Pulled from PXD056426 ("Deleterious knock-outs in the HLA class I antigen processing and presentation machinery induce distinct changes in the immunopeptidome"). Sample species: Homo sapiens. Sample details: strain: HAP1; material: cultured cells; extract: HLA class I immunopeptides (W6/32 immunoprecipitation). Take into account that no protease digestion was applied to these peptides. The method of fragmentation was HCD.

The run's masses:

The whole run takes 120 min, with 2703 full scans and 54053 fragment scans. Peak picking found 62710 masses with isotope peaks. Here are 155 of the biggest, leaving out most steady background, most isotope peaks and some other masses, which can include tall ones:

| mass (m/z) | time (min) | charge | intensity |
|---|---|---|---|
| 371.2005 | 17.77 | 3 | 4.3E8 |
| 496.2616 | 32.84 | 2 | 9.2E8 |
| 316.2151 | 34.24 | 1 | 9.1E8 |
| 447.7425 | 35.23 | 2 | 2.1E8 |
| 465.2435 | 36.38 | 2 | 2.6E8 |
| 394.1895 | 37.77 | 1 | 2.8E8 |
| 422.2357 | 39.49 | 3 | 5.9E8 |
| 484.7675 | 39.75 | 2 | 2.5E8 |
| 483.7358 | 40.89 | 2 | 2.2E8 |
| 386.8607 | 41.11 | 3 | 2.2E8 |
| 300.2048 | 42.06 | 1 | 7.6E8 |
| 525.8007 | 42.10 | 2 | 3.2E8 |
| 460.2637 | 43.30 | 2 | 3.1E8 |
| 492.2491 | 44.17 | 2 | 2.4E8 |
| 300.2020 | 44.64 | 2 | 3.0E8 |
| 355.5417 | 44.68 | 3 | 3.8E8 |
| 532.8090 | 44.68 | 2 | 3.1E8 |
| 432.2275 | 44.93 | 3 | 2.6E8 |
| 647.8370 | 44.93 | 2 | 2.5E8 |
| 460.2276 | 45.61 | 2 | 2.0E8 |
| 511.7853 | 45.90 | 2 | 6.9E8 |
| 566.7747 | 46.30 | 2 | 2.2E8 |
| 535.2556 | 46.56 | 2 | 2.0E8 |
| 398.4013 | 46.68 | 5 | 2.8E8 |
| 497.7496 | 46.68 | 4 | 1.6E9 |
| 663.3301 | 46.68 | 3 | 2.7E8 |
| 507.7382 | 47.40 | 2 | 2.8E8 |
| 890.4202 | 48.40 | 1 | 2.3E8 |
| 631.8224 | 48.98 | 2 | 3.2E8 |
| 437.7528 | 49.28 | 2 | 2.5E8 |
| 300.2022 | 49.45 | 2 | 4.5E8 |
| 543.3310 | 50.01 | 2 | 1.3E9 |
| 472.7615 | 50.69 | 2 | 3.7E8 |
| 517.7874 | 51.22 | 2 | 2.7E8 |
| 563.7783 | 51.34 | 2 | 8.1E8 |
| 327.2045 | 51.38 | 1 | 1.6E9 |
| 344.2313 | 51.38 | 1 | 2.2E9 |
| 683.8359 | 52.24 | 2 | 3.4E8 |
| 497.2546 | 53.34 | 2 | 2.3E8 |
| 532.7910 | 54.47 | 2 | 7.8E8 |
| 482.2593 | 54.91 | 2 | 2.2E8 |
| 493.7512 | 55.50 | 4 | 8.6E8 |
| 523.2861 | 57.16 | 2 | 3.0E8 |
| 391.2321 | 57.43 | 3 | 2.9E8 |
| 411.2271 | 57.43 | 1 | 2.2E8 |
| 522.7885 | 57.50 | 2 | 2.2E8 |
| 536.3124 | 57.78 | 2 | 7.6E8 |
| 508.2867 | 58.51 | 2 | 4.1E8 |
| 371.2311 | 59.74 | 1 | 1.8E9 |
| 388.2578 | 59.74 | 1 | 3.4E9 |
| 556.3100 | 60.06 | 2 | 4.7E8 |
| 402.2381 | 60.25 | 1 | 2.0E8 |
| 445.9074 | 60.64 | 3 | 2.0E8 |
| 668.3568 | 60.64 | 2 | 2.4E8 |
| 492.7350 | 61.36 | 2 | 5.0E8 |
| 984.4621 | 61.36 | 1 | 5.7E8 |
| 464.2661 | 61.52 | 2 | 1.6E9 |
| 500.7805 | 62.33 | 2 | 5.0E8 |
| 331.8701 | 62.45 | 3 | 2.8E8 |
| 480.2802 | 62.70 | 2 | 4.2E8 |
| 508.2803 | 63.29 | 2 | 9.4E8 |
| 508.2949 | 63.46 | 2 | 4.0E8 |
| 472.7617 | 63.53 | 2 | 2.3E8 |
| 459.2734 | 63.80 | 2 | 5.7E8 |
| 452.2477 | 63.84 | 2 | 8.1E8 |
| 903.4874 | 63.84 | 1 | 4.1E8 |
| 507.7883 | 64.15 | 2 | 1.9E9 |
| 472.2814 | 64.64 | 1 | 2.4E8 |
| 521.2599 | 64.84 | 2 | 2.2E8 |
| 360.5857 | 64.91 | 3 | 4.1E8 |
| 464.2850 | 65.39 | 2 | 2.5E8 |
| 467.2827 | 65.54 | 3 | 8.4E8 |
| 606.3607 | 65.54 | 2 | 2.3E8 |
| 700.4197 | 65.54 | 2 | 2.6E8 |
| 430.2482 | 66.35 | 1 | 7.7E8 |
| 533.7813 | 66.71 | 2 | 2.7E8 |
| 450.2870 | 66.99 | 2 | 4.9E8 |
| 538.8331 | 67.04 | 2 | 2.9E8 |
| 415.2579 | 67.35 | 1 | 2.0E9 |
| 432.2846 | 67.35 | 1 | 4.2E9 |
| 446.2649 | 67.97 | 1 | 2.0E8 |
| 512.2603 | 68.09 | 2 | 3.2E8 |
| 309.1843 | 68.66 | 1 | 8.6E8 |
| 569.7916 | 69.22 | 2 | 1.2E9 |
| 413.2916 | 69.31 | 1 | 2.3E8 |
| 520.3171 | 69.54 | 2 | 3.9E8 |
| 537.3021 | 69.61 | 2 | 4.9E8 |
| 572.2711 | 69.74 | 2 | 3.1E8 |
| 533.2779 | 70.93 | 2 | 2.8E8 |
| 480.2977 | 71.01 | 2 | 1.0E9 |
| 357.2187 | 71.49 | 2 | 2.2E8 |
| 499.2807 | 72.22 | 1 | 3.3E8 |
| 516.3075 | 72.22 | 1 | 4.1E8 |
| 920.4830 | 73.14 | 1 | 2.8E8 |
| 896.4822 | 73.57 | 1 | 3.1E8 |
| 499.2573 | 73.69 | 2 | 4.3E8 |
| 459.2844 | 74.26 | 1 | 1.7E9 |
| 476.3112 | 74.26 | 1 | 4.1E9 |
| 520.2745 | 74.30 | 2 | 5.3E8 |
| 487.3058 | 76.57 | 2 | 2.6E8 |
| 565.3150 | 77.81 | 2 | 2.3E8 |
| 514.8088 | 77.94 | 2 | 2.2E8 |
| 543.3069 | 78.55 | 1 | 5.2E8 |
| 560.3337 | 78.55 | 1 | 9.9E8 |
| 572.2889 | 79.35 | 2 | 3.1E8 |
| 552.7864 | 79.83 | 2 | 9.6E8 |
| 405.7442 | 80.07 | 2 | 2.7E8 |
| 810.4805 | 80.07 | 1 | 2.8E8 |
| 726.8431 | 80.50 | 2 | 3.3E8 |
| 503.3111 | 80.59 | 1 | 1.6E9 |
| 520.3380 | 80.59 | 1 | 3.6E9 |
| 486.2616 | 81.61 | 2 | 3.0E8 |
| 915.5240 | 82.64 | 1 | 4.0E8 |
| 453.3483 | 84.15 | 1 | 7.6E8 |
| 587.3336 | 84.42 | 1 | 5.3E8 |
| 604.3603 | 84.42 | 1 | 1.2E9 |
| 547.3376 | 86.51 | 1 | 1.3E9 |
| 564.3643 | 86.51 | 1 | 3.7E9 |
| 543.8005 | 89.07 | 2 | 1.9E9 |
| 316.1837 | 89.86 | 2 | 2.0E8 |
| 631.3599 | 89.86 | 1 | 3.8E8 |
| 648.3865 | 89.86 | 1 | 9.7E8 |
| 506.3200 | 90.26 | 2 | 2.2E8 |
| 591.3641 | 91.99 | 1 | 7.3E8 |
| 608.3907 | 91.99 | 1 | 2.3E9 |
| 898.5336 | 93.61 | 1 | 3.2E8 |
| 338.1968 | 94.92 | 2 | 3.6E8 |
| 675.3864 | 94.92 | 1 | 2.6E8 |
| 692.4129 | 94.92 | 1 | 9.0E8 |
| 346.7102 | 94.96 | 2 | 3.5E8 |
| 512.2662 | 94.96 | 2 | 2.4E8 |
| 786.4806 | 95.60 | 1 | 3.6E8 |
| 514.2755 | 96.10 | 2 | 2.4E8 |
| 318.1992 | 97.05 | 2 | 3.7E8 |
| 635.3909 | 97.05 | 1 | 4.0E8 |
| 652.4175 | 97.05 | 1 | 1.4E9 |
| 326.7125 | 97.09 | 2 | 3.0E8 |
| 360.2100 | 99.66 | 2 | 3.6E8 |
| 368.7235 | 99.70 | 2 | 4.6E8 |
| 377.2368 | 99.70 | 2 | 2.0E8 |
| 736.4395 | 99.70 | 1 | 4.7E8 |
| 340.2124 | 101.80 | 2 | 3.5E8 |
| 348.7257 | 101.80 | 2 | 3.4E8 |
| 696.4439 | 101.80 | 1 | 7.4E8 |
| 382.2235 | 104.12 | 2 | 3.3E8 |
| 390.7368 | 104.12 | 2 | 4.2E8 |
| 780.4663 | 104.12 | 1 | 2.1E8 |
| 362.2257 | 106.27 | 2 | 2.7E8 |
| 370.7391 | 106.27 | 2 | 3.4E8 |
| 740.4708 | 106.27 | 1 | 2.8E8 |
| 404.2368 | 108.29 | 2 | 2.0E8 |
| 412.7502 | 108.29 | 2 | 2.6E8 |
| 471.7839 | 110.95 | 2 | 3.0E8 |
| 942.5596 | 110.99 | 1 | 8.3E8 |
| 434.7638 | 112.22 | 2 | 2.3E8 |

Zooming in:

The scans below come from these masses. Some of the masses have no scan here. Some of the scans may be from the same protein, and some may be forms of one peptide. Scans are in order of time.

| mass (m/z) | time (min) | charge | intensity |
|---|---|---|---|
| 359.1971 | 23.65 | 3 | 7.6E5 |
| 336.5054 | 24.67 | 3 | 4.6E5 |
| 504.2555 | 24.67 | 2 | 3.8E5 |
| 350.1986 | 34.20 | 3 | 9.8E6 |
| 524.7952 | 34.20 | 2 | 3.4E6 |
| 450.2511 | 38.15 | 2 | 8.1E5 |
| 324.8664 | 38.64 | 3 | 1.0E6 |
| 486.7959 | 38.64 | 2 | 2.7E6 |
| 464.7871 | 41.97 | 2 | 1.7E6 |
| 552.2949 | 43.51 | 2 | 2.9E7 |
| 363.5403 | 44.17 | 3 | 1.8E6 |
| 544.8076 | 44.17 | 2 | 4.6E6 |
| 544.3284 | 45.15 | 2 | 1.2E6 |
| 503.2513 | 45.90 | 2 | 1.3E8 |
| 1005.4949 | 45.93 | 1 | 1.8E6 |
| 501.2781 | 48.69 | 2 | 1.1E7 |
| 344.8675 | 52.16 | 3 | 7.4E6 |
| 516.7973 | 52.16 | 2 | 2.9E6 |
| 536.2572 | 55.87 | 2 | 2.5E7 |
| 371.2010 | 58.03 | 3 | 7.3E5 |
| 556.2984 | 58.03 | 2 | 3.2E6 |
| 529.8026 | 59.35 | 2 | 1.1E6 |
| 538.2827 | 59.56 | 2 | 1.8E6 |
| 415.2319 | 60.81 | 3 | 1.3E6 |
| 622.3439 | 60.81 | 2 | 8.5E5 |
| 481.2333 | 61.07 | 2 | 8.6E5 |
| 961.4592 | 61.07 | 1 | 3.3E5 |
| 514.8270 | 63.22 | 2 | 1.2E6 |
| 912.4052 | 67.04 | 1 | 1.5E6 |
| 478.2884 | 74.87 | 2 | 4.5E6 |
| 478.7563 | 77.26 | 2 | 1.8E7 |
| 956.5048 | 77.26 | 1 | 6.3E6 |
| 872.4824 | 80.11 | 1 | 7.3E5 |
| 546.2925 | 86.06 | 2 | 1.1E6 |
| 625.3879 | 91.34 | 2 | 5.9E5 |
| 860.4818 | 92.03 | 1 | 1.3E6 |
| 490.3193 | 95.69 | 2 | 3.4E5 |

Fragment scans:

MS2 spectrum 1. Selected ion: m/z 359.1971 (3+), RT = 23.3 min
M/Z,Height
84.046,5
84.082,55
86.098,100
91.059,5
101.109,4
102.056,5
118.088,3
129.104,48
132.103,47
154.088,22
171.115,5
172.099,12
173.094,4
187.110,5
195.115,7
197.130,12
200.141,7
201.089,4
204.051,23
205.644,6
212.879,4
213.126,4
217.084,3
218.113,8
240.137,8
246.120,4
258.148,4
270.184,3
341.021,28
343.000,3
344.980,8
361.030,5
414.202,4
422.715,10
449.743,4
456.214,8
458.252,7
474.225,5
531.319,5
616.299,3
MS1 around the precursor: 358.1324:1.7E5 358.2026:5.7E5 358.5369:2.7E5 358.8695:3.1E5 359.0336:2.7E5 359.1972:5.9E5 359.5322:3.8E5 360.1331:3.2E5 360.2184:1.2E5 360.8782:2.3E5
What each peak is: 84.046 (imm. E-18), 84.082 (imm. K-17), 86.098 (imm. L/I), 101.109 (a1), 102.056 (imm. E), 132.103 (y1), 240.137 (b2-18), 258.148 (b2), 456.214 (b4-18), 474.225 (b4), 531.319 (y5), 616.299 (b6)
Shortlist: {"KEESAAKAEL": "99%"}
Source protein: Pericentrin (PCNT, O95613)

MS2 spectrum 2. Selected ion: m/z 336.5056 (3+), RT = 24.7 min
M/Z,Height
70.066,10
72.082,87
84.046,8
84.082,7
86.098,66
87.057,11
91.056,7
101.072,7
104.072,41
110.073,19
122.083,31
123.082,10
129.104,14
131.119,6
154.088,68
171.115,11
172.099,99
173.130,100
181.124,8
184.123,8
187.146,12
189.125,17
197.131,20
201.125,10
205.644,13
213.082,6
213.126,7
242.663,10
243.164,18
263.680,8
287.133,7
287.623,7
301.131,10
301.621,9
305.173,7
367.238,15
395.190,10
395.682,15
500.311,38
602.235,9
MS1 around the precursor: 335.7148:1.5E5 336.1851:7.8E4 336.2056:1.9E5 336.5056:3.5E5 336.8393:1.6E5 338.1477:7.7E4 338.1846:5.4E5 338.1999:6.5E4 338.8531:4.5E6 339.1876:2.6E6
What each peak is: 72.082 (imm. V), 84.046 (imm. Q-17), 86.098 (imm. L/I), 101.072 (imm. Q), 110.073 (imm. H), 171.115 (y2-18), 173.130 (a2), 189.125 (y2), 201.125 (b2), 395.190 (y7-18^2+), 395.682 (y7-17^2+)
Shortlist: {"SLQDHTHVA": "90%"}
Source protein: Probable E3 ubiquitin-protein ligase HERC1 (HERC1, Q15751)

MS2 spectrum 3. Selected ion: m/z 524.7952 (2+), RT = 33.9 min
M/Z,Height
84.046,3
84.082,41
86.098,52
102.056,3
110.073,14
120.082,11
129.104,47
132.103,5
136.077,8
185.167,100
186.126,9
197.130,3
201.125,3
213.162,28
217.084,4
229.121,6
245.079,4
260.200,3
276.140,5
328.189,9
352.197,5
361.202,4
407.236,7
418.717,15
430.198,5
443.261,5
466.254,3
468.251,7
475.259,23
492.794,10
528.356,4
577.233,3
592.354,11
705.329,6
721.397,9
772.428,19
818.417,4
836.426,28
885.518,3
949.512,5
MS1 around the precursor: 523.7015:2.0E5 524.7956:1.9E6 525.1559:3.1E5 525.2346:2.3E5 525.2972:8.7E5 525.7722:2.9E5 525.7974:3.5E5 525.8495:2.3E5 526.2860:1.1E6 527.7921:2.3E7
What each peak is: 84.046 (imm. E-18), 84.082 (imm. K-17), 86.098 (imm. L/I), 102.056 (imm. E), 132.103 (y1), 185.167 (a2), 186.126 (int GK), 201.125 (int LD-28), 213.162 (b2), 217.084 (int DE-28), 229.121 (int LD), 245.079 (int DE), 260.200 (y2), 276.140 (int KM[Oxidation]), 328.189 (b3), 352.197 (y6-18^2+), 361.202 (y6^2+), 407.236 (y3), 418.717 (y7^2+), 430.198 (int DEGK), 443.261 (y8-64^2+), 466.254 (y8-18^2+), 475.259 (y8^2+), 492.794 (precursor-64^2+), 528.356 (y5-64), 592.354 (y5), 721.397 (y6), 772.428 (y7-64), 818.417 (y7-18), 836.426 (y7), 885.518 (y8-64), 949.512 (y8)
Shortlist: {"VLDEGKM[Oxidation]KL": "99%"}
Source protein: Small ribosomal subunit protein uS4 (RPS9, P46781)

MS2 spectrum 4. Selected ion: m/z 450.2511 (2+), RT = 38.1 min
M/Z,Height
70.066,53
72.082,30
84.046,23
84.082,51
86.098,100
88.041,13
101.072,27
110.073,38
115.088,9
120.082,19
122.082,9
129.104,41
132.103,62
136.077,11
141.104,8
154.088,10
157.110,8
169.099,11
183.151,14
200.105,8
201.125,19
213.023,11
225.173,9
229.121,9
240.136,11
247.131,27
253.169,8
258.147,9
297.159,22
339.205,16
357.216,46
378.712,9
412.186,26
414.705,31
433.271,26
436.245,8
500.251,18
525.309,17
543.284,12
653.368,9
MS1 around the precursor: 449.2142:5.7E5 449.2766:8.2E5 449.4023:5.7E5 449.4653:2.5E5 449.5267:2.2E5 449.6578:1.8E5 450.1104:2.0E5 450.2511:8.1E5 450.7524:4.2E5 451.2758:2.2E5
What each peak is: 70.066 (imm. P), 72.082 (imm. V), 84.046 (imm. E-18), 84.082 (imm. K-17), 86.098 (imm. L/I), 88.041 (imm. D), 101.072 (imm. Q), 132.103 (y1), 141.104 (int PA-28), 169.099 (int PA), 200.105 (int AQ), 229.121 (y2-18), 240.136 (b2-18), 247.131 (y2), 258.147 (b2), 297.159 (int PAQ), 339.205 (b3-18), 357.216 (b3), 412.186 (int PAQD), 525.309 (b5), 543.284 (y5), 653.368 (b6)
Shortlist: {"KEVPAQDL": "99%"}
Source protein: Cell division cycle 7-related protein kinase (CDC7, O00311)

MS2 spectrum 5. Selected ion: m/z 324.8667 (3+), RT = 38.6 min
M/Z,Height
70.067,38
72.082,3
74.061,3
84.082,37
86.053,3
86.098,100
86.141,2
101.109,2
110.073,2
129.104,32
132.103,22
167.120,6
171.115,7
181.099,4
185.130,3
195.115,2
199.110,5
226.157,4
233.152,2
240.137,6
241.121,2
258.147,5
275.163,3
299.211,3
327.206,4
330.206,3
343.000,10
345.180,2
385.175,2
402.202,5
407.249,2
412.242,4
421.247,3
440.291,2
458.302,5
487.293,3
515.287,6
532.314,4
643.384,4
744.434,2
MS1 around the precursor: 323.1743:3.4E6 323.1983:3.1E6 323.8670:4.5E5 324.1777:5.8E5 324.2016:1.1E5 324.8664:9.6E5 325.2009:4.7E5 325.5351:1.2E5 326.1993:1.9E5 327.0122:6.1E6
What each peak is: 70.067 (imm. P), 74.061 (imm. T), 84.082 (imm. K-17), 86.098 (imm. L/I), 101.109 (a1), 132.103 (y1), 171.115 (int GL), 181.099 (int PT-18), 199.110 (int PT), 226.157 (int KP), 233.152 (y2), 240.137 (b2-18), 241.121 (b2-17), 258.147 (b2), 299.211 (int GLK), 327.206 (int KPT), 330.206 (y3), 345.180 (b3), 385.175 (b4-17), 402.202 (b4), 412.242 (b8-18^2+), 421.247 (b8^2+), 440.291 (y4-18), 458.302 (y4), 487.293 (a5), 515.287 (b5), 643.384 (b6)
Shortlist: {"KESGLKPTL": "99%"}
Source protein: Zinc finger protein 106 (ZNF106, Q9H2Y7)

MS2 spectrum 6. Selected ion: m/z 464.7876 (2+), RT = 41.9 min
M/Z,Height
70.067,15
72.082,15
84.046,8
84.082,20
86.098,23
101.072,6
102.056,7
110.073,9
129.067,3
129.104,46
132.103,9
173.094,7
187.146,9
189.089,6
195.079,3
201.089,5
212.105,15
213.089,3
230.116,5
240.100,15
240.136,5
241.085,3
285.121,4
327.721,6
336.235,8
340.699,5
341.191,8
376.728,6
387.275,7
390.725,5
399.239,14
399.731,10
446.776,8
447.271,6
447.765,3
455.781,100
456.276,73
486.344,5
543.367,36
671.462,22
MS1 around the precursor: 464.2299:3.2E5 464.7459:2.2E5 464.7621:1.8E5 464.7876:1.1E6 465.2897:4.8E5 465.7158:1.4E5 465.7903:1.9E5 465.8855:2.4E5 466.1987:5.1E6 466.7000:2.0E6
What each peak is: 72.082 (imm. V), 84.046 (imm. E-18), 84.082 (imm. K-17), 86.098 (imm. L/I), 101.072 (a1), 102.056 (imm. E), 132.103 (y1), 230.116 (a2), 240.100 (b2-18), 241.085 (b2-17), 327.721 (y6-17^2+), 336.235 (y6^2+), 340.699 (b6-18^2+), 341.191 (b6-17^2+), 387.275 (y3), 390.725 (b7-17^2+), 399.239 (b7^2+), 455.781 (precursor-18^2+), 456.276 (precursor-17^2+), 486.344 (y4), 543.367 (y5), 671.462 (y6)
Shortlist: {"QEKGVRVL": "99%"}
Source protein: Actin-related protein 2 (ACTR2, P61160)

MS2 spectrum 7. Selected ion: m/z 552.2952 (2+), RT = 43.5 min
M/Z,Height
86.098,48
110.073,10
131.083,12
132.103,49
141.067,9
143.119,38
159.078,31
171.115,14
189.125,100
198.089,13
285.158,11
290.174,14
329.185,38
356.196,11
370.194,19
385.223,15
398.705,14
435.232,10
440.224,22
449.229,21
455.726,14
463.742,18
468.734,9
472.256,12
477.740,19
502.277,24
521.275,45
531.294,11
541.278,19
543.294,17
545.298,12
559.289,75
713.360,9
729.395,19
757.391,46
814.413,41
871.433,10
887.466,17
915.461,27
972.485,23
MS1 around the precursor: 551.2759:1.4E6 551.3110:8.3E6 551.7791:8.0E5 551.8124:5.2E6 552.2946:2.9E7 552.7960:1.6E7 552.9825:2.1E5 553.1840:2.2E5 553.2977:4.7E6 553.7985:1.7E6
What each peak is: 86.098 (imm. L/I), 131.083 (int TG-28), 132.103 (y1), 141.067 (int TG-18), 159.078 (int TG), 171.115 (y2-18), 189.125 (y2), 290.174 (y3), 329.185 (y4-18), 370.194 (b7-18^2+), 385.223 (b3), 398.705 (b8-18^2+), 449.229 (b9-18^2+), 472.256 (b4), 477.740 (b10-18^2+), 531.294 (a5), 541.278 (b5-18), 545.298 (y6), 559.289 (b5), 729.395 (a7), 757.391 (b7), 814.413 (b8), 887.466 (a9), 915.461 (b9), 972.485 (b10)
Shortlist: {"REVSSPTGTGL": "99%"}
Source protein: Small glutamine-rich tetratricopeptide repeat-containing protein beta (SGTB, Q96EQ0)

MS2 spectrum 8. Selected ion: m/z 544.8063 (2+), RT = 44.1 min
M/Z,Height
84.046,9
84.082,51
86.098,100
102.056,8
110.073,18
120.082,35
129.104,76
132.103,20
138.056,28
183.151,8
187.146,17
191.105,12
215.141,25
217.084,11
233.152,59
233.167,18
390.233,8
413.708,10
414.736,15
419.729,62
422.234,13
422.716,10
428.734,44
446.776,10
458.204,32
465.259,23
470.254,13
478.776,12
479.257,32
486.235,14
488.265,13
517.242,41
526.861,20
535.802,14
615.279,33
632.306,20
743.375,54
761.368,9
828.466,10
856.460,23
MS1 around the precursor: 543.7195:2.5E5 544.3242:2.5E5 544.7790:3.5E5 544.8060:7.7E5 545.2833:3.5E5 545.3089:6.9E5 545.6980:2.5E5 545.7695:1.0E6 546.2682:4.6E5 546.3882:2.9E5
What each peak is: 84.046 (imm. E-18), 84.082 (imm. K-17), 86.098 (imm. L/I), 102.056 (imm. E), 132.103 (y1), 215.141 (y2-18), 233.152 (y2), 419.729 (b7-18^2+), 428.734 (b7^2+), 470.254 (b8-18^2+), 479.257 (b8^2+), 486.235 (b4), 535.802 (precursor-18^2+), 615.279 (b5), 743.375 (b6), 828.466 (a7), 856.460 (b7)
Shortlist: {"REAEEKLTL": "99%"}
Source protein: Pericentrin (PCNT, O95613)

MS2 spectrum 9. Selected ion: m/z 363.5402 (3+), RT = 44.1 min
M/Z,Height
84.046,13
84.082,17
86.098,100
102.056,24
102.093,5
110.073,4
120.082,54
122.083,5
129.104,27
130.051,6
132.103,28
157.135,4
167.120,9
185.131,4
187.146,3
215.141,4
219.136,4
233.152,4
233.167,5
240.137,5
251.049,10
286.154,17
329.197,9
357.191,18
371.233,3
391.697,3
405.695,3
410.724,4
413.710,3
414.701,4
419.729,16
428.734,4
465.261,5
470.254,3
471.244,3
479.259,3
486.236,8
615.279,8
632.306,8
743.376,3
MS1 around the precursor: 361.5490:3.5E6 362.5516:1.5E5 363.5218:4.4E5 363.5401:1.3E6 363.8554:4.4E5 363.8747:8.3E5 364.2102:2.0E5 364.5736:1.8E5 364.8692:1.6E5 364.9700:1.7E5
The same neutral mass as scan 8, at another charge and at about the same time. Recurring here: that scan's b4, b5, b6, b7^2+, b8^2+, y1 and y2.
What each peak is: 84.046 (imm. E-18), 84.082 (imm. K-17), 86.098 (imm. L/I), 102.056 (imm. E), 132.103 (y1), 215.141 (y2-18), 233.152 (y2), 286.154 (b2), 329.197 (a3), 357.191 (b3), 371.233 (int EKL), 419.729 (b7-18^2+), 428.734 (b7^2+), 470.254 (b8-18^2+), 479.259 (b8^2+), 486.236 (b4), 615.279 (b5), 743.376 (b6)
Shortlist: {"REAEEKLTL": "99%"}
Source protein: Pericentrin (PCNT, O95613)

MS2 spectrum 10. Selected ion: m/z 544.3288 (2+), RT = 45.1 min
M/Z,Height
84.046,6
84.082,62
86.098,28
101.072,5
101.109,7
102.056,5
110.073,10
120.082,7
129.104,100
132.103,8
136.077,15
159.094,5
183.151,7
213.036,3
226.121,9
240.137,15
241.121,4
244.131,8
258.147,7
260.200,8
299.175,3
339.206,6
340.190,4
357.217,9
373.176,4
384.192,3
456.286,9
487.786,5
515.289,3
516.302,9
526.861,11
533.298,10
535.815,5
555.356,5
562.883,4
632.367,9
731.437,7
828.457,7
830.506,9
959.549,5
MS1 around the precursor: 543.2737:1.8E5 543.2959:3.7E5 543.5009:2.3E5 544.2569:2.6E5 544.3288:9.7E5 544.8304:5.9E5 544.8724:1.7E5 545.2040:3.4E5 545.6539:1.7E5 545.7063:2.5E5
What each peak is: 84.046 (imm. E-18), 84.082 (imm. K-17), 86.098 (imm. L/I), 101.109 (a1), 102.056 (imm. E), 132.103 (y1), 240.137 (b2-18), 241.121 (b2-17), 258.147 (b2), 260.200 (y2), 339.206 (b3-18), 340.190 (b3-17), 357.217 (b3), 373.176 (int VGTD), 456.286 (b4), 515.289 (y5-18), 533.298 (y5), 535.815 (precursor-17^2+), 555.356 (b5), 632.367 (y6), 731.437 (y7), 828.457 (b8), 830.506 (y8), 959.549 (y9)
Shortlist: {"KEVVVGTDKL": "99%"}
Source protein: Gamma-sarcoglycan (SGCG, Q13326)

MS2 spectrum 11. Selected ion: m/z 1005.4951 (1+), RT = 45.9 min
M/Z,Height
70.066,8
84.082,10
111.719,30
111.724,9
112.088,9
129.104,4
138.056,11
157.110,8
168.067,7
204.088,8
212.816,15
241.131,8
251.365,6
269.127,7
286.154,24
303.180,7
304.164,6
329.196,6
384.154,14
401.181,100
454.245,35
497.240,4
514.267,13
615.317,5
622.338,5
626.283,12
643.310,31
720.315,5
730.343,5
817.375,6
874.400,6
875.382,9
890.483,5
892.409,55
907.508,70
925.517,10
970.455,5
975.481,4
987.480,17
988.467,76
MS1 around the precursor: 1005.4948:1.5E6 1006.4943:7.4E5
What each peak is: 112.088 (imm. R-17), 286.154 (b2), 401.181 (b3), 497.240 (b4-17), 514.267 (b4), 615.317 (a5), 626.283 (b5-17), 643.310 (b5), 730.343 (b6), 817.375 (b7), 874.400 (b8), 987.480 (precursor-18), 988.467 (precursor-17)
Shortlist: {"REDLESSGL": "99%"}
Source protein: Jupiter microtubule associated homolog 1 (JPT1, Q9UK76)

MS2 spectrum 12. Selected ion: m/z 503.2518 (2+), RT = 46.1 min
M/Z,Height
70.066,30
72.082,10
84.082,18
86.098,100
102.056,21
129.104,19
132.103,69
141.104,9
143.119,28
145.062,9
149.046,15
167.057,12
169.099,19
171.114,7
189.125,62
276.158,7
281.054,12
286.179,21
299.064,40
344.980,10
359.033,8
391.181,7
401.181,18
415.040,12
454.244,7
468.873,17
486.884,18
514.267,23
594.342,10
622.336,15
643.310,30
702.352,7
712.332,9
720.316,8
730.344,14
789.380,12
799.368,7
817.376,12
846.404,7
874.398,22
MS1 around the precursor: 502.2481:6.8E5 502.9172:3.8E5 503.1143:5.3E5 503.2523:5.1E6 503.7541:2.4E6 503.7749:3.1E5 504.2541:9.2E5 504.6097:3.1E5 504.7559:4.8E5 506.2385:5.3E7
Same neutral mass as scan 11, in a different charge state and at about the same time. Shared peaks include scan 11's b3, b4, b5, b6, b7 and b8.
What each peak is: 86.098 (imm. L/I), 102.056 (imm. E), 132.103 (y1), 145.062 (int SG), 171.114 (y2-18), 189.125 (y2), 276.158 (y3), 401.181 (b3), 514.267 (b4), 643.310 (b5), 702.352 (a6), 712.332 (b6-18), 730.344 (b6), 789.380 (a7), 799.368 (b7-18), 817.376 (b7), 846.404 (a8), 874.398 (b8)
Shortlist: {"REDLESSGL": "99%"}
Source protein: Jupiter microtubule associated homolog 1 (JPT1, Q9UK76)

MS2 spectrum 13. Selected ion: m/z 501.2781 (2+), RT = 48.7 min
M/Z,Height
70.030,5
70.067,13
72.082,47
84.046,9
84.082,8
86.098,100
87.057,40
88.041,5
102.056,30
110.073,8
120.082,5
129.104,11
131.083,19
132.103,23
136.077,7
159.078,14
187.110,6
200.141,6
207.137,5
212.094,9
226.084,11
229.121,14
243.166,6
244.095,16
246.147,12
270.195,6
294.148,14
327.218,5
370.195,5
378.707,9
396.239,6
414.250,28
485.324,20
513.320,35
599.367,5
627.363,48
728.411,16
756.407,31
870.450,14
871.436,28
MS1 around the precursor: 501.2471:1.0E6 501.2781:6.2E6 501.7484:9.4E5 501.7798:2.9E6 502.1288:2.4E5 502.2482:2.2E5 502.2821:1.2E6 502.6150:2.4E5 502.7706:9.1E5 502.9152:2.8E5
What each peak is: 72.082 (imm. V), 84.046 (imm. E-18), 86.098 (imm. L/I), 87.057 (imm. N), 102.056 (imm. E), 132.103 (y1), 187.110 (int SV), 226.084 (int NE-18), 229.121 (y2-17), 244.095 (int NE), 246.147 (y2), 270.195 (b2), 327.218 (b3), 370.195 (b7-17^2+), 378.707 (b7^2+), 396.239 (b4-18), 414.250 (b4), 485.324 (a5), 513.320 (b5), 599.367 (a6), 627.363 (b6), 728.411 (a7), 756.407 (b7), 870.450 (b8)
Shortlist: {"RLGSVNENL": "99%"}
Source protein: Mitochondrial enolase superfamily member 1 (ENOSF1, Q7L5Y1)

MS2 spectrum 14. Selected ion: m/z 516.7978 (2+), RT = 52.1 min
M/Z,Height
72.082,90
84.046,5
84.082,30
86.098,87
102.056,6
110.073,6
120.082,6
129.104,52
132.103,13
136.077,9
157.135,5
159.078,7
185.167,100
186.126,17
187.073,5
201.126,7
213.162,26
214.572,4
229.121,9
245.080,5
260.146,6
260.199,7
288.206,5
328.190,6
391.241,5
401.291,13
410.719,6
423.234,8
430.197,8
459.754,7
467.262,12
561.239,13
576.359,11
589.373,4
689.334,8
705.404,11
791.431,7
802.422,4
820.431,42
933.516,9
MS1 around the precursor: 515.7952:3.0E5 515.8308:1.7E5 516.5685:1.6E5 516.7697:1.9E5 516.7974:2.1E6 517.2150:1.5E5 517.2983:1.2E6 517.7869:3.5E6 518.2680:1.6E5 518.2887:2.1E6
Compared with scan 3, this peptide measures about 15.99 Da lighter. The peaks in common include that scan's b2, b3, y1 and y2. Shifted by that mass, divided by the ion's charge: scan 3's y3 to 391.241, y5 to 576.359, y6 to 705.404, y7 to 820.431, y7^2+ to 410.719.
What each peak is: 72.082 (imm. V), 84.046 (imm. E-18), 84.082 (imm. K-17), 86.098 (imm. L/I), 102.056 (imm. E), 132.103 (y1), 159.078 (int EG-28), 185.167 (a2), 186.126 (int GK), 187.073 (int EG), 201.126 (int LD-28), 213.162 (b2), 229.121 (int LD), 245.080 (int DE), 260.146 (int KM), 260.199 (y2), 328.190 (b3), 391.241 (y3), 410.719 (y7^2+), 430.197 (int DEGK), 467.262 (y8^2+), 576.359 (y5), 705.404 (y6), 802.422 (y7-18), 820.431 (y7), 933.516 (y8)
Shortlist: {"VLDEGKMKL": "99%"}
Source protein: Small ribosomal subunit protein uS4 (RPS9, P46781)

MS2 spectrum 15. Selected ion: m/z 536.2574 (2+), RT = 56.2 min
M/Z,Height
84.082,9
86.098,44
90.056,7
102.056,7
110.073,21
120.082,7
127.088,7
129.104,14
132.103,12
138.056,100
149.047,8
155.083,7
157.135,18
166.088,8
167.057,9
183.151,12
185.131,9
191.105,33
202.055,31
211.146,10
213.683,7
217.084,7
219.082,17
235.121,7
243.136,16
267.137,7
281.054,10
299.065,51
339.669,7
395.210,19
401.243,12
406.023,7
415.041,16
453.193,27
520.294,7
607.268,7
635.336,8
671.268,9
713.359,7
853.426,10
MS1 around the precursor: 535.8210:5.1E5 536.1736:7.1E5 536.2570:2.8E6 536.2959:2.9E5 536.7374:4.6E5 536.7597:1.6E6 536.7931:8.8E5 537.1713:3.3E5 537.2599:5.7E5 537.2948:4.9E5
What each peak is: 86.098 (imm. L/I), 90.056 (y1), 102.056 (imm. E), 110.073 (imm. H), 155.083 (b2-64), 191.105 (y2), 219.082 (b2), 401.243 (y4), 453.193 (int WEH), 520.294 (y5-18), 607.268 (b5-64), 671.268 (b5), 853.426 (y7)
Shortlist: {"AM[Oxidation]WEHPITA": "99%"}
Source protein: Phosphopantothenoylcysteine decarboxylase (PPCDC, Q96CD2)

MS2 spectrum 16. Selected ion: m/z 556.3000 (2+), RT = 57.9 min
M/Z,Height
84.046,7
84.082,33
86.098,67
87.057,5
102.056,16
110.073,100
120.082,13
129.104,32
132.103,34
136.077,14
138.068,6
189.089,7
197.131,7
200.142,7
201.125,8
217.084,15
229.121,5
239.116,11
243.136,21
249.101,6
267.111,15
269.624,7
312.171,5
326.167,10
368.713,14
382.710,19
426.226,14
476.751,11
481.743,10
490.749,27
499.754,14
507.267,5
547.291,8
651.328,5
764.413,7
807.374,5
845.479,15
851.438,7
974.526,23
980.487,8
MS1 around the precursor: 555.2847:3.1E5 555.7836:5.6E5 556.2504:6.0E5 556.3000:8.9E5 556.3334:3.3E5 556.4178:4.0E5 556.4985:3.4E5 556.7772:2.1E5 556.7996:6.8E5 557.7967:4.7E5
What each peak is: 84.046 (imm. E-18), 86.098 (imm. L/I), 102.056 (imm. E), 110.073 (imm. H), 132.103 (y1), 189.089 (int SE-28), 201.125 (int IS), 217.084 (int SE), 239.116 (a2), 243.136 (y2-18), 249.101 (b2-18), 267.111 (b2), 269.624 (b4^2+), 326.167 (b5^2+), 382.710 (b6^2+), 426.226 (b7^2+), 481.743 (b8-18^2+), 490.749 (b8^2+), 547.291 (precursor-18^2+), 651.328 (b5), 764.413 (b6), 845.479 (y7), 851.438 (b7), 974.526 (y8), 980.487 (b8)
Shortlist: {"HEDRIISEL": "99%"}
Source protein: Centrosomal protein of 120 kDa (CEP120, Q8N960)

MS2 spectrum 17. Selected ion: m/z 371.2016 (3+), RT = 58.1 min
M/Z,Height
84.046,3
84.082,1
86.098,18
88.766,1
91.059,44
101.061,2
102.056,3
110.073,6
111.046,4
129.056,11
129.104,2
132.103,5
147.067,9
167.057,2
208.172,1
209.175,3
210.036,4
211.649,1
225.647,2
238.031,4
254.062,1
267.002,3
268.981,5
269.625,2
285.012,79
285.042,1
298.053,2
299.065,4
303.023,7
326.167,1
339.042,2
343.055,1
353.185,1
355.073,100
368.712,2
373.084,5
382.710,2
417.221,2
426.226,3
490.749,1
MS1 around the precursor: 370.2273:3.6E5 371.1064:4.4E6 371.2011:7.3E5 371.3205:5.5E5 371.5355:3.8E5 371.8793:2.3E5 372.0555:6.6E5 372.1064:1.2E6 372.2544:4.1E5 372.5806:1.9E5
The same neutral mass as scan 16, at another charge and at about the same time. The peaks in common include scan 16's b4^2+, b5^2+, b6^2+, b7^2+, b8^2+ and y1.
What each peak is: 84.046 (imm. E-18), 86.098 (imm. L/I), 102.056 (imm. E), 110.073 (imm. H), 132.103 (y1), 269.625 (b4^2+), 326.167 (b5^2+), 382.710 (b6^2+), 417.221 (b7-18^2+), 426.226 (b7^2+), 490.749 (b8^2+)
Shortlist: {"HEDRIISEL": "90%"}
Source protein: Centrosomal protein of 120 kDa (CEP120, Q8N960)

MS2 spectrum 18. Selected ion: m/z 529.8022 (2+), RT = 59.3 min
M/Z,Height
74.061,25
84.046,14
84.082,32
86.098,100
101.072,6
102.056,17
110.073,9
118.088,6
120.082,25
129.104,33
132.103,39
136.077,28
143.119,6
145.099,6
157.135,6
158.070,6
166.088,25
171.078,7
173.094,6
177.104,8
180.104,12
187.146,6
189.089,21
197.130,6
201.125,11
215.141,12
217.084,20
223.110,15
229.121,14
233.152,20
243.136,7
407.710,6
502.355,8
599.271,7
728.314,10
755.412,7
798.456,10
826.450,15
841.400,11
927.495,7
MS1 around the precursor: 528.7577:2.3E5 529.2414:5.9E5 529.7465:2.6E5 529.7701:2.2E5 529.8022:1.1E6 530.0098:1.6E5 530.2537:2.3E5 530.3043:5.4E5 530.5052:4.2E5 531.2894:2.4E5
What each peak is: 74.061 (imm. T), 84.046 (imm. E-18), 86.098 (imm. L/I), 102.056 (imm. E), 132.103 (y1), 201.125 (a2), 215.141 (y2-18), 229.121 (b2), 233.152 (y2), 755.412 (b7), 798.456 (a8), 826.450 (b8), 927.495 (b9)
Shortlist: {"VEERLAGATL": "90%", "KNAAQELATL": "5%"}
More than one sequence is compatible with the scan.
Source protein: ADP-ribosylation factor-like protein 2 (ARL2, P36404)

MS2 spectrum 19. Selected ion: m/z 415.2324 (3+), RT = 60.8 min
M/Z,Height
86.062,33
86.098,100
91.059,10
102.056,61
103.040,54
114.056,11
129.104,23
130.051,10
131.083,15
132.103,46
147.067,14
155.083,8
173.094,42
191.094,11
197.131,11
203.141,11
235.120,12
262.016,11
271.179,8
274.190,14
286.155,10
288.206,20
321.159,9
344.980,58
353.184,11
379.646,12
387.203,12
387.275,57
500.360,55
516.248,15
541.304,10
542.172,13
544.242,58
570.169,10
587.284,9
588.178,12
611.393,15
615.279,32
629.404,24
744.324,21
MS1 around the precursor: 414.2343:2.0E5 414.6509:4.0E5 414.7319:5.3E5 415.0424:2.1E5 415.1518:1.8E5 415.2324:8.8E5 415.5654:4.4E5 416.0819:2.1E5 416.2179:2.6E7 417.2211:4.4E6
What each peak is: 86.098 (imm. L/I), 102.056 (imm. E), 132.103 (y1), 271.179 (y2-17), 286.155 (b2), 288.206 (y2), 387.203 (a3), 387.275 (y3), 500.360 (y4), 516.248 (a4), 544.242 (b4), 587.284 (a5), 611.393 (y5-18), 615.279 (b5), 629.404 (y5), 744.324 (b6)
Shortlist: {"REEEAELVRL": "99%"}
Source protein: Alpha-ketoglutarate-dependent dioxygenase alkB homolog 4 (ALKBH4, Q9NXW9)

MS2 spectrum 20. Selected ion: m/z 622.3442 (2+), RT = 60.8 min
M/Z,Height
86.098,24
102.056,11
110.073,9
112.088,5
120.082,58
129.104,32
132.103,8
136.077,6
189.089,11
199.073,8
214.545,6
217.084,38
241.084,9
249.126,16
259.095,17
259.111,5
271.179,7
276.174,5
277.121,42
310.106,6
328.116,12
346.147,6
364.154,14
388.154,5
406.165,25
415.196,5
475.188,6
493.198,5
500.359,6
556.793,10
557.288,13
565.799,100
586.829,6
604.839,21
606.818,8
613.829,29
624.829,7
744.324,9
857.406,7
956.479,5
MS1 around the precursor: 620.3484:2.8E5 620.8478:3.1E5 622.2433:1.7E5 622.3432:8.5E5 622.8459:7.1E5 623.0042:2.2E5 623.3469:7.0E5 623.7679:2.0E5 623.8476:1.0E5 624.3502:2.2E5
Same neutral mass as scan 19, in a different charge state and at about the same time. Shared peaks include that scan's b6, y1 and y4.
What each peak is: 86.098 (imm. L/I), 102.056 (imm. E), 112.088 (imm. R-17), 132.103 (y1), 271.179 (y2-17), 364.154 (b6-17^2+), 415.196 (b3), 500.359 (y4), 556.793 (b9^2+), 557.288 (b9^2+ isotope), 613.829 (precursor-17^2+), 744.324 (b6), 857.406 (b7), 956.479 (b8)
Shortlist: {"REEEAELVRL": "99%"}
Source protein: Alpha-ketoglutarate-dependent dioxygenase alkB homolog 4 (ALKBH4, Q9NXW9)

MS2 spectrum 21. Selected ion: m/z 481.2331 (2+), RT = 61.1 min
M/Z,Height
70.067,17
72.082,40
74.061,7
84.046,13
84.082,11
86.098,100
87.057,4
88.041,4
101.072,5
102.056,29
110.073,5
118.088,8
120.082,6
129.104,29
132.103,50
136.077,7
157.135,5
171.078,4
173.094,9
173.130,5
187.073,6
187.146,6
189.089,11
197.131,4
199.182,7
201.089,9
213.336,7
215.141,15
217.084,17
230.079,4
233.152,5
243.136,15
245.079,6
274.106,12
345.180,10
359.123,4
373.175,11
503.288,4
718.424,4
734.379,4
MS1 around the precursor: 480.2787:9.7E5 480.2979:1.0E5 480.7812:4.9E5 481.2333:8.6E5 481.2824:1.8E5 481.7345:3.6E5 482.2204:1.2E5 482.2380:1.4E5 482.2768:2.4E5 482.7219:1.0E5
What each peak is: 72.082 (imm. V), 84.046 (imm. E-18), 86.098 (imm. L/I), 87.057 (imm. N), 88.041 (imm. D), 102.056 (imm. E), 132.103 (y1), 187.073 (int EG), 189.089 (a2), 217.084 (b2), 230.079 (int ND), 243.136 (y2-18), 245.079 (int DE), 274.106 (b3), 345.180 (a4), 359.123 (int NDE), 373.175 (b4)
Shortlist: {"SEGVVNDEL": "99%"}
Source protein: Lysine-specific demethylase 2B (KDM2B, Q8NHM5)

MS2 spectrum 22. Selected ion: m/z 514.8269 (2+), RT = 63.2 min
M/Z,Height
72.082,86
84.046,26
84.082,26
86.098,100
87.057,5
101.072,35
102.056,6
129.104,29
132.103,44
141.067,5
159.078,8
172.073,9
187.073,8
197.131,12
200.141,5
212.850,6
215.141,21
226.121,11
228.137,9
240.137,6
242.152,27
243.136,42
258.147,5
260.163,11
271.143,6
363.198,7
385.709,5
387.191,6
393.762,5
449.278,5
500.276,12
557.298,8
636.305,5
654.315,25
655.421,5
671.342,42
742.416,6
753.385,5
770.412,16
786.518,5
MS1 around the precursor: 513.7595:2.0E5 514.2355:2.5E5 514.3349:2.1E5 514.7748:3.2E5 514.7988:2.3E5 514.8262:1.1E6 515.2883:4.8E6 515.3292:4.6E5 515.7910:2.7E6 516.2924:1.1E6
What each peak is: 72.082 (imm. V), 84.046 (imm. E-18), 84.082 (imm. K-17), 86.098 (imm. L/I), 102.056 (imm. E), 132.103 (y1), 200.141 (int AK), 215.141 (a2), 243.136 (b2), 393.762 (y7^2+), 449.278 (b8^2+), 786.518 (y7)
Shortlist: {"LEAKVKDLL": "90%"}
Source protein: Cytospin-A (SPECC1L, Q69YQ0)
Another precursor seems to contribute: KEEIGNVQL [z=2] - 258.147 (b2), 260.163 (y2), 387.191 (b3), 500.276 (b4), 557.298 (b5), 671.342 (b6), 770.412 (b7)

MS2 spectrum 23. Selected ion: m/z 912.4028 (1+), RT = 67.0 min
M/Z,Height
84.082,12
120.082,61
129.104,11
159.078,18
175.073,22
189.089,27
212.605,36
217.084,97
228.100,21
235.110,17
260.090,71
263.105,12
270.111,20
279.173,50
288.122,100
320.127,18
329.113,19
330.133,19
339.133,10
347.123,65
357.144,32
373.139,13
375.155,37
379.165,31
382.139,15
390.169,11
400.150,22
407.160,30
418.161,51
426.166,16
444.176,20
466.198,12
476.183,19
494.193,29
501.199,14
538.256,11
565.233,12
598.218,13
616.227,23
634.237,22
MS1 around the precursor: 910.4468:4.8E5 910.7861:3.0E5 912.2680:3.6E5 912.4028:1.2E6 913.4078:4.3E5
What each peak is: 120.082 (imm. F), 159.078 (int AS), 175.073 (int SS), 189.089 (a2), 217.084 (b2), 235.110 (int DF-28), 260.090 (int SGD), 263.105 (int DF), 279.173 (y2), 288.122 (b3), 320.127 (int GDF), 347.123 (int SSGD), 357.144 (b4-18), 375.155 (b4), 407.160 (int SGDF), 444.176 (b5-18), 501.199 (b6-18), 538.256 (y5), 616.227 (b7-18), 634.237 (b7)
Shortlist: {"SEASSGDFL": "99%"}
Source protein: Jupiter microtubule associated homolog 1 (JPT1, Q9UK76)

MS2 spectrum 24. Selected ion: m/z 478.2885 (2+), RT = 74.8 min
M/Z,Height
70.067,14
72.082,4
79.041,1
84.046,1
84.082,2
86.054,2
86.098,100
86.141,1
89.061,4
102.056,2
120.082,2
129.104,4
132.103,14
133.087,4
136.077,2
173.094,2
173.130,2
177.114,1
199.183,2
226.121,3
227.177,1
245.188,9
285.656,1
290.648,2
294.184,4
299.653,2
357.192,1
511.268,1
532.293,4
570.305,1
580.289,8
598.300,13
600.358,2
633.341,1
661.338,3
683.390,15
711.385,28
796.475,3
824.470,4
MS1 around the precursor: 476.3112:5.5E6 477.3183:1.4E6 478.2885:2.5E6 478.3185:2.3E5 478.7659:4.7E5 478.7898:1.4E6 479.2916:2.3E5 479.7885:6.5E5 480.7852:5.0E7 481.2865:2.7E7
What each peak is: 70.067 (imm. P), 84.046 (imm. E-18), 86.098 (imm. L/I), 102.056 (imm. E), 132.103 (y1), 226.121 (int APG), 227.177 (y2-18), 245.188 (y2), 290.648 (b6-18^2+), 299.653 (b6^2+), 357.192 (b3), 511.268 (b5), 570.305 (a6), 580.289 (b6-18), 598.300 (b6), 683.390 (a7), 711.385 (b7), 796.475 (a8), 824.470 (b8)
Shortlist: {"REAPGSLLL": "99%"}
Source protein: Alpha-ketoglutarate-dependent dioxygenase alkB homolog 4 (ALKBH4, Q9NXW9)

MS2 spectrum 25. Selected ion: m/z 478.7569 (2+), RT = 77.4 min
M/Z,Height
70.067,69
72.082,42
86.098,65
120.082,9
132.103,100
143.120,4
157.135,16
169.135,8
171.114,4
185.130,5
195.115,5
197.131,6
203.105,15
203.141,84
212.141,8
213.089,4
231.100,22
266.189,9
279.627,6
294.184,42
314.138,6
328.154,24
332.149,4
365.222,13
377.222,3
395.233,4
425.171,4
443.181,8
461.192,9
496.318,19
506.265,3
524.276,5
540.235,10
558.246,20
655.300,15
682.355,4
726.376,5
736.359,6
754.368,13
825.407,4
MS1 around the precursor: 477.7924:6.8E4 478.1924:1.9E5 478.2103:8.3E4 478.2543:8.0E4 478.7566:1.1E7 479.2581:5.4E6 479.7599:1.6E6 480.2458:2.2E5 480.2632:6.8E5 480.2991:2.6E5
What each peak is: 70.067 (imm. P), 72.082 (imm. V), 86.098 (imm. L/I), 132.103 (y1), 143.120 (int VA-28), 169.135 (int PV-28), 171.114 (int VA), 185.130 (y2-18), 195.115 (int PP), 197.131 (int PV), 203.105 (a2), 203.141 (y2), 213.089 (b2-18), 231.100 (b2), 294.184 (int PPV), 314.138 (b3-18), 328.154 (int TEP), 332.149 (b3), 365.222 (int PPVA), 443.181 (b4-18), 461.192 (b4), 496.318 (y5), 540.235 (b5-18), 558.246 (b5), 655.300 (b6), 726.376 (a7), 736.359 (b7-18), 754.368 (b7), 825.407 (b8)
Shortlist: {"TETEPPVAL": "99%"}
Source protein: Steroid hormone receptor ERR1 (ESRRA, P11474)

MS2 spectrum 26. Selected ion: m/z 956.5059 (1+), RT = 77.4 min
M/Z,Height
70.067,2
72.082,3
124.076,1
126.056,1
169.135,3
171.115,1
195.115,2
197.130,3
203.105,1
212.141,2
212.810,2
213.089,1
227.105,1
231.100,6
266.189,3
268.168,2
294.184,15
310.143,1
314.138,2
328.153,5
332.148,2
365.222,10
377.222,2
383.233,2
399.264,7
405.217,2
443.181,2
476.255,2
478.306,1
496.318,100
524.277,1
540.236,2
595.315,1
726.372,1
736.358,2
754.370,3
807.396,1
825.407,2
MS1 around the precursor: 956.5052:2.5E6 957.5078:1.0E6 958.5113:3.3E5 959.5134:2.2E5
The same neutral mass as scan 25, in a different charge state and at about the same time. Recurring here: that scan's b2, b3, b7, b8 and y5.
What each peak is: 70.067 (imm. P), 72.082 (imm. V), 169.135 (int PV-28), 171.115 (int VA), 195.115 (int PP), 197.130 (int PV), 203.105 (a2), 227.105 (int EP), 231.100 (b2), 268.168 (int PVA), 294.184 (int PPV), 310.143 (int TEP-18), 328.153 (int TEP), 332.148 (b3), 365.222 (int PPVA), 399.264 (y4), 443.181 (b4-18), 496.318 (y5), 540.236 (b5-18), 726.372 (a7), 736.358 (b7-18), 754.370 (b7), 807.396 (b8-18), 825.407 (b8)
Shortlist: {"TETEPPVAL": "99%"}
Source protein: Steroid hormone receptor ERR1 (ESRRA, P11474)

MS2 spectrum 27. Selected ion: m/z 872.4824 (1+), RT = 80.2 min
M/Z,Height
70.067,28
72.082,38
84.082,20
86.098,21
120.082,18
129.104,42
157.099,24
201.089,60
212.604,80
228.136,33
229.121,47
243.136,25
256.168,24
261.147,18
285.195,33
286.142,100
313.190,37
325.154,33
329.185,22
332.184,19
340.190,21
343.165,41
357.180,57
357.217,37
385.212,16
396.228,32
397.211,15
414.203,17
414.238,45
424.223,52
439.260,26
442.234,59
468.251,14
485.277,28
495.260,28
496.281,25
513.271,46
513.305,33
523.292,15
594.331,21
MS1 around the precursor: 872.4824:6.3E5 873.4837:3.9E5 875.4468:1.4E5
What each peak is: 72.082 (imm. V), 86.098 (imm. L/I), 228.136 (int GVA), 229.121 (b2), 243.136 (y2-18), 256.168 (int VGV), 261.147 (y2), 286.142 (b3), 313.190 (int GVGV), 332.184 (y3), 343.165 (int EGVG), 357.180 (int GVAE), 357.217 (a4), 385.212 (b4), 414.238 (a5), 424.223 (b5-18), 442.234 (b5), 523.292 (b6-18), 594.331 (b7-18)
Shortlist: {"VEGVGVAEL": "99%"}
Source protein: Actin-related protein 2 (ACTR2, P61160)

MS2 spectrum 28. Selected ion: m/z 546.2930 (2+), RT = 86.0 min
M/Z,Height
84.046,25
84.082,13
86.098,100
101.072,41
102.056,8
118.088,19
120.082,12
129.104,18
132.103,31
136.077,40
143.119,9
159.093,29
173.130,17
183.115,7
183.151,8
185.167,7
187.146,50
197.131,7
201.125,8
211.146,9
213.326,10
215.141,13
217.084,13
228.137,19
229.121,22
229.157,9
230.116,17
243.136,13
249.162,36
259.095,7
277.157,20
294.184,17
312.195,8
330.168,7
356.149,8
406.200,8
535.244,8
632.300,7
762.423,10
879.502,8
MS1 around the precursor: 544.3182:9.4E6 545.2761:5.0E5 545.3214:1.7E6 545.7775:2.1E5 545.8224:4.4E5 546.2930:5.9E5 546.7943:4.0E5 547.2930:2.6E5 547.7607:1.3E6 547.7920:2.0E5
What each peak is: 84.046 (imm. E-18), 86.098 (imm. L/I), 101.072 (imm. Q), 102.056 (imm. E), 118.088 (y1), 136.077 (imm. Y), 228.137 (y2-18), 229.121 (y2-17), 249.162 (a2), 277.157 (b2), 294.184 (int PLT-18), 312.195 (int PLT), 330.168 (y3-17), 356.149 (int EEP), 406.200 (b3), 535.244 (b4), 632.300 (b5)
Shortlist: {"YLEEPLTQV": "99%"}
Source protein: Ragulator complex protein LAMTOR2 (LAMTOR2, Q9Y2Q5)

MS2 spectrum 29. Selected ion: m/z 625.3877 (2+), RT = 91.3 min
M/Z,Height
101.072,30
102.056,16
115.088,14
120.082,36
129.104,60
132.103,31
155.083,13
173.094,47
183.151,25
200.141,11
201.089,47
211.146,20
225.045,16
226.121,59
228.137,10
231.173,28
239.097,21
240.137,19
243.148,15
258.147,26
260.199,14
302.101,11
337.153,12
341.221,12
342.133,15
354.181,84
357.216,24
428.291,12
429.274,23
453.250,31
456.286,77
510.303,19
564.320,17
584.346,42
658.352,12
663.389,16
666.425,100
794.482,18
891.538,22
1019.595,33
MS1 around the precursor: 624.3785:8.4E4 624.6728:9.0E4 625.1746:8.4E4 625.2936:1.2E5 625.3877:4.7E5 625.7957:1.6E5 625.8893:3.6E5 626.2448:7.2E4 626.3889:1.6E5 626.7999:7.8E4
What each peak is: 101.072 (imm. Q), 102.056 (imm. E), 132.103 (y1), 231.173 (y2), 240.137 (b2-18), 258.147 (b2), 341.221 (y3-18), 354.181 (int PQQ), 357.216 (b3), 428.291 (a4), 453.250 (int PQQV), 456.286 (b4), 510.303 (b9^2+), 564.320 (int PLPQQ), 584.346 (y5), 663.389 (int PLPQQV), 666.425 (b6), 794.482 (y7), 891.538 (b8), 1019.595 (b9)
Shortlist: {"KEVVPLPQQVL": "99%"}
Source protein: Probable E3 ubiquitin-protein ligase HERC1 (HERC1, Q15751)

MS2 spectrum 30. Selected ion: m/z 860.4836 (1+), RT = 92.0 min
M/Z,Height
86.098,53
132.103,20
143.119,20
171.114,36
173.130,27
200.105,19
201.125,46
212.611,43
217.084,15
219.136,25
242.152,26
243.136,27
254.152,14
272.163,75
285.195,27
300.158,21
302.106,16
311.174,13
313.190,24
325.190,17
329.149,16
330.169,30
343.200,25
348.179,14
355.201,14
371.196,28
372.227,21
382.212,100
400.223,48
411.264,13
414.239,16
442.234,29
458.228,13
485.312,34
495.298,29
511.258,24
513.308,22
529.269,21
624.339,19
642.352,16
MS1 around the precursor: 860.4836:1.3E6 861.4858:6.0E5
What each peak is: 86.098 (imm. L/I), 132.103 (y1), 143.119 (int GL-28), 171.114 (int GL), 173.130 (a2), 200.105 (int AAG), 201.125 (b2), 217.084 (int ES), 219.136 (y2), 242.152 (int AGL), 243.136 (int LE), 272.163 (b3), 300.158 (int GLE), 313.190 (int LAAG), 325.190 (b4-18), 330.169 (y3-18), 343.200 (b4), 348.179 (y3), 371.196 (int AGLE), 372.227 (a5), 382.212 (b5-18), 400.223 (b5), 485.312 (a6), 495.298 (b6-18), 513.308 (b6), 624.339 (b7-18), 642.352 (b7)
Shortlist: {"SLAAGLESL": "99%"}
Source protein: Probable E3 ubiquitin-protein ligase HERC1 (HERC1, Q15751)

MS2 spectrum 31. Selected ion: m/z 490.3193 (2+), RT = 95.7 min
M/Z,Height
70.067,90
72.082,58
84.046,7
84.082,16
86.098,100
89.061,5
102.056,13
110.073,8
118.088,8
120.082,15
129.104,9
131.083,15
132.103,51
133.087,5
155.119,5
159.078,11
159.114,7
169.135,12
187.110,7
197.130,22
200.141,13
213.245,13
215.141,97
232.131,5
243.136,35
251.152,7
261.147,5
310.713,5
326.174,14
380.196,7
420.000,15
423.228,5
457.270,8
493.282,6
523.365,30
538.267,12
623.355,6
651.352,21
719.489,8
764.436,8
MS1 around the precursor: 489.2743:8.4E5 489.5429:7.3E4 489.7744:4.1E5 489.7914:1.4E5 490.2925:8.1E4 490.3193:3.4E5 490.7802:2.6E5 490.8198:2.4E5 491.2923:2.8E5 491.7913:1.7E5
What each peak is: 70.067 (imm. P), 72.082 (imm. V), 84.046 (imm. E-18), 84.082 (imm. K-17), 86.098 (imm. L/I), 102.056 (imm. E), 132.103 (y1), 197.130 (b4-17^2+), 243.136 (y2-18), 261.147 (y2), 310.713 (b6^2+), 326.174 (int PVE), 457.270 (y4), 523.365 (b5), 719.489 (b7)
Shortlist: {"KLAPIPVEL": "99%"}
Source protein: Centrosomal protein of 120 kDa (CEP120, Q8N960)

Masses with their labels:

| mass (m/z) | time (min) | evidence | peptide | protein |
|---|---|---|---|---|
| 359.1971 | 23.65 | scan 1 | KEESAAKAEL | PCNT |
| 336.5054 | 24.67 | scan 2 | SLQDHTHVA | HERC1 |
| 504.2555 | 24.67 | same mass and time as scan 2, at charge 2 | SLQDHTHVA | HERC1 |
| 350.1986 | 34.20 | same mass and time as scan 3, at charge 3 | VLDEGKM[Oxidation]KL | RPS9 |
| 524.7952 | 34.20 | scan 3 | VLDEGKM[Oxidation]KL | RPS9 |
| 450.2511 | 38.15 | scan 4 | KEVPAQDL | CDC7 |
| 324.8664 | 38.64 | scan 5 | KESGLKPTL | ZNF106 |
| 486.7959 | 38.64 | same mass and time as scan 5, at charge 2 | KESGLKPTL | ZNF106 |
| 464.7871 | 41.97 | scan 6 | QEKGVRVL | ACTR2 |
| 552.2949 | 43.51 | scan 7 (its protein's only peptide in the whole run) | REVSSPTGTGL | SGTB (rests on one peptide) |
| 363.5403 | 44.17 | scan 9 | REAEEKLTL | PCNT |
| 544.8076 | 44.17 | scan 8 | REAEEKLTL | PCNT |
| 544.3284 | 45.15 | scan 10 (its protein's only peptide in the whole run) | KEVVVGTDKL | SGCG (rests on one peptide) |
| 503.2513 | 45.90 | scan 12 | REDLESSGL | JPT1 |
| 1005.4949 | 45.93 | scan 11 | REDLESSGL | JPT1 |
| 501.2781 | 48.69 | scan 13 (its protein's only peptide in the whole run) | RLGSVNENL | ENOSF1 (rests on one peptide) |
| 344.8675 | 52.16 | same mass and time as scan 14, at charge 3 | VLDEGKMKL | RPS9 |
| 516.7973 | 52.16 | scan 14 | VLDEGKMKL | RPS9 |
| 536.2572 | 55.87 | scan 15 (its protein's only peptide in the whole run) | AM[Oxidation]WEHPITA | PPCDC (rests on one peptide) |
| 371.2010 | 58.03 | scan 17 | HEDRIISEL | CEP120 |
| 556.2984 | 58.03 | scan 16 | HEDRIISEL | CEP120 |
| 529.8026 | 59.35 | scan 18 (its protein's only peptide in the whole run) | VEERLAGATL | ARL2 (rests on one peptide) |
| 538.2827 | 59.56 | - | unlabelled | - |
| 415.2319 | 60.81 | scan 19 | REEEAELVRL | ALKBH4 |
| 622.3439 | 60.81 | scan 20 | REEEAELVRL | ALKBH4 |
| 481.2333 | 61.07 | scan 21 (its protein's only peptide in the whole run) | SEGVVNDEL | KDM2B (rests on one peptide) |
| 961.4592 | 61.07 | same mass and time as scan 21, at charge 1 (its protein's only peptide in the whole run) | SEGVVNDEL | KDM2B (rests on one peptide) |
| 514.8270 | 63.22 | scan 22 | LEAKVKDLL | SPECC1L |
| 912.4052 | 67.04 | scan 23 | SEASSGDFL | JPT1 |
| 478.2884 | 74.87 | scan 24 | REAPGSLLL | ALKBH4 |
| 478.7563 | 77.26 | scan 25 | TETEPPVAL | ESRRA |
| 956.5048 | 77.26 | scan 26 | TETEPPVAL | ESRRA |
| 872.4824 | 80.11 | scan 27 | VEGVGVAEL | ACTR2 |
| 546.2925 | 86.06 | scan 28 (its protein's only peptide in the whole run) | YLEEPLTQV | LAMTOR2 (rests on one peptide) |
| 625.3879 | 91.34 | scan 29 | KEVVPLPQQVL | HERC1 |
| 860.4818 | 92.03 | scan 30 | SLAAGLESL | HERC1 |
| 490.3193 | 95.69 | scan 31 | KLAPIPVEL | CEP120 |

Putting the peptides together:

- Scans 1, 8 and 9: 2 peptides of Pericentrin (PCNT, O95613). These scans cover residues 761-769 and 1317-1326 of its 3336 residues.
- Scans 2, 29 and 30: 3 peptides of Probable E3 ubiquitin-protein ligase HERC1 (HERC1, Q15751). These scans cover residues 45-55, 892-900 and 3205-3213 of its 4861 residues.
- Scans 6 and 27: 2 peptides of Actin-related protein 2 (ACTR2, P61160). These scans cover residues 273-281 and 379-386 of its 394 residues.
- Scans 11, 12 and 23: 2 peptides of Jupiter microtubule associated homolog 1 (JPT1, Q9UK76). These scans cover residues 74-82 and 88-96 of its 154 residues.
- Scans 16, 17 and 31: 2 peptides of Centrosomal protein of 120 kDa (CEP120, Q8N960). These scans cover residues 320-328 and 963-971 of its 986 residues.
- Scans 19, 20 and 24: 2 peptides of Alpha-ketoglutarate-dependent dioxygenase alkB homolog 4 (ALKBH4, Q9NXW9). These scans cover residues 82-91 and 195-203 of its 302 residues.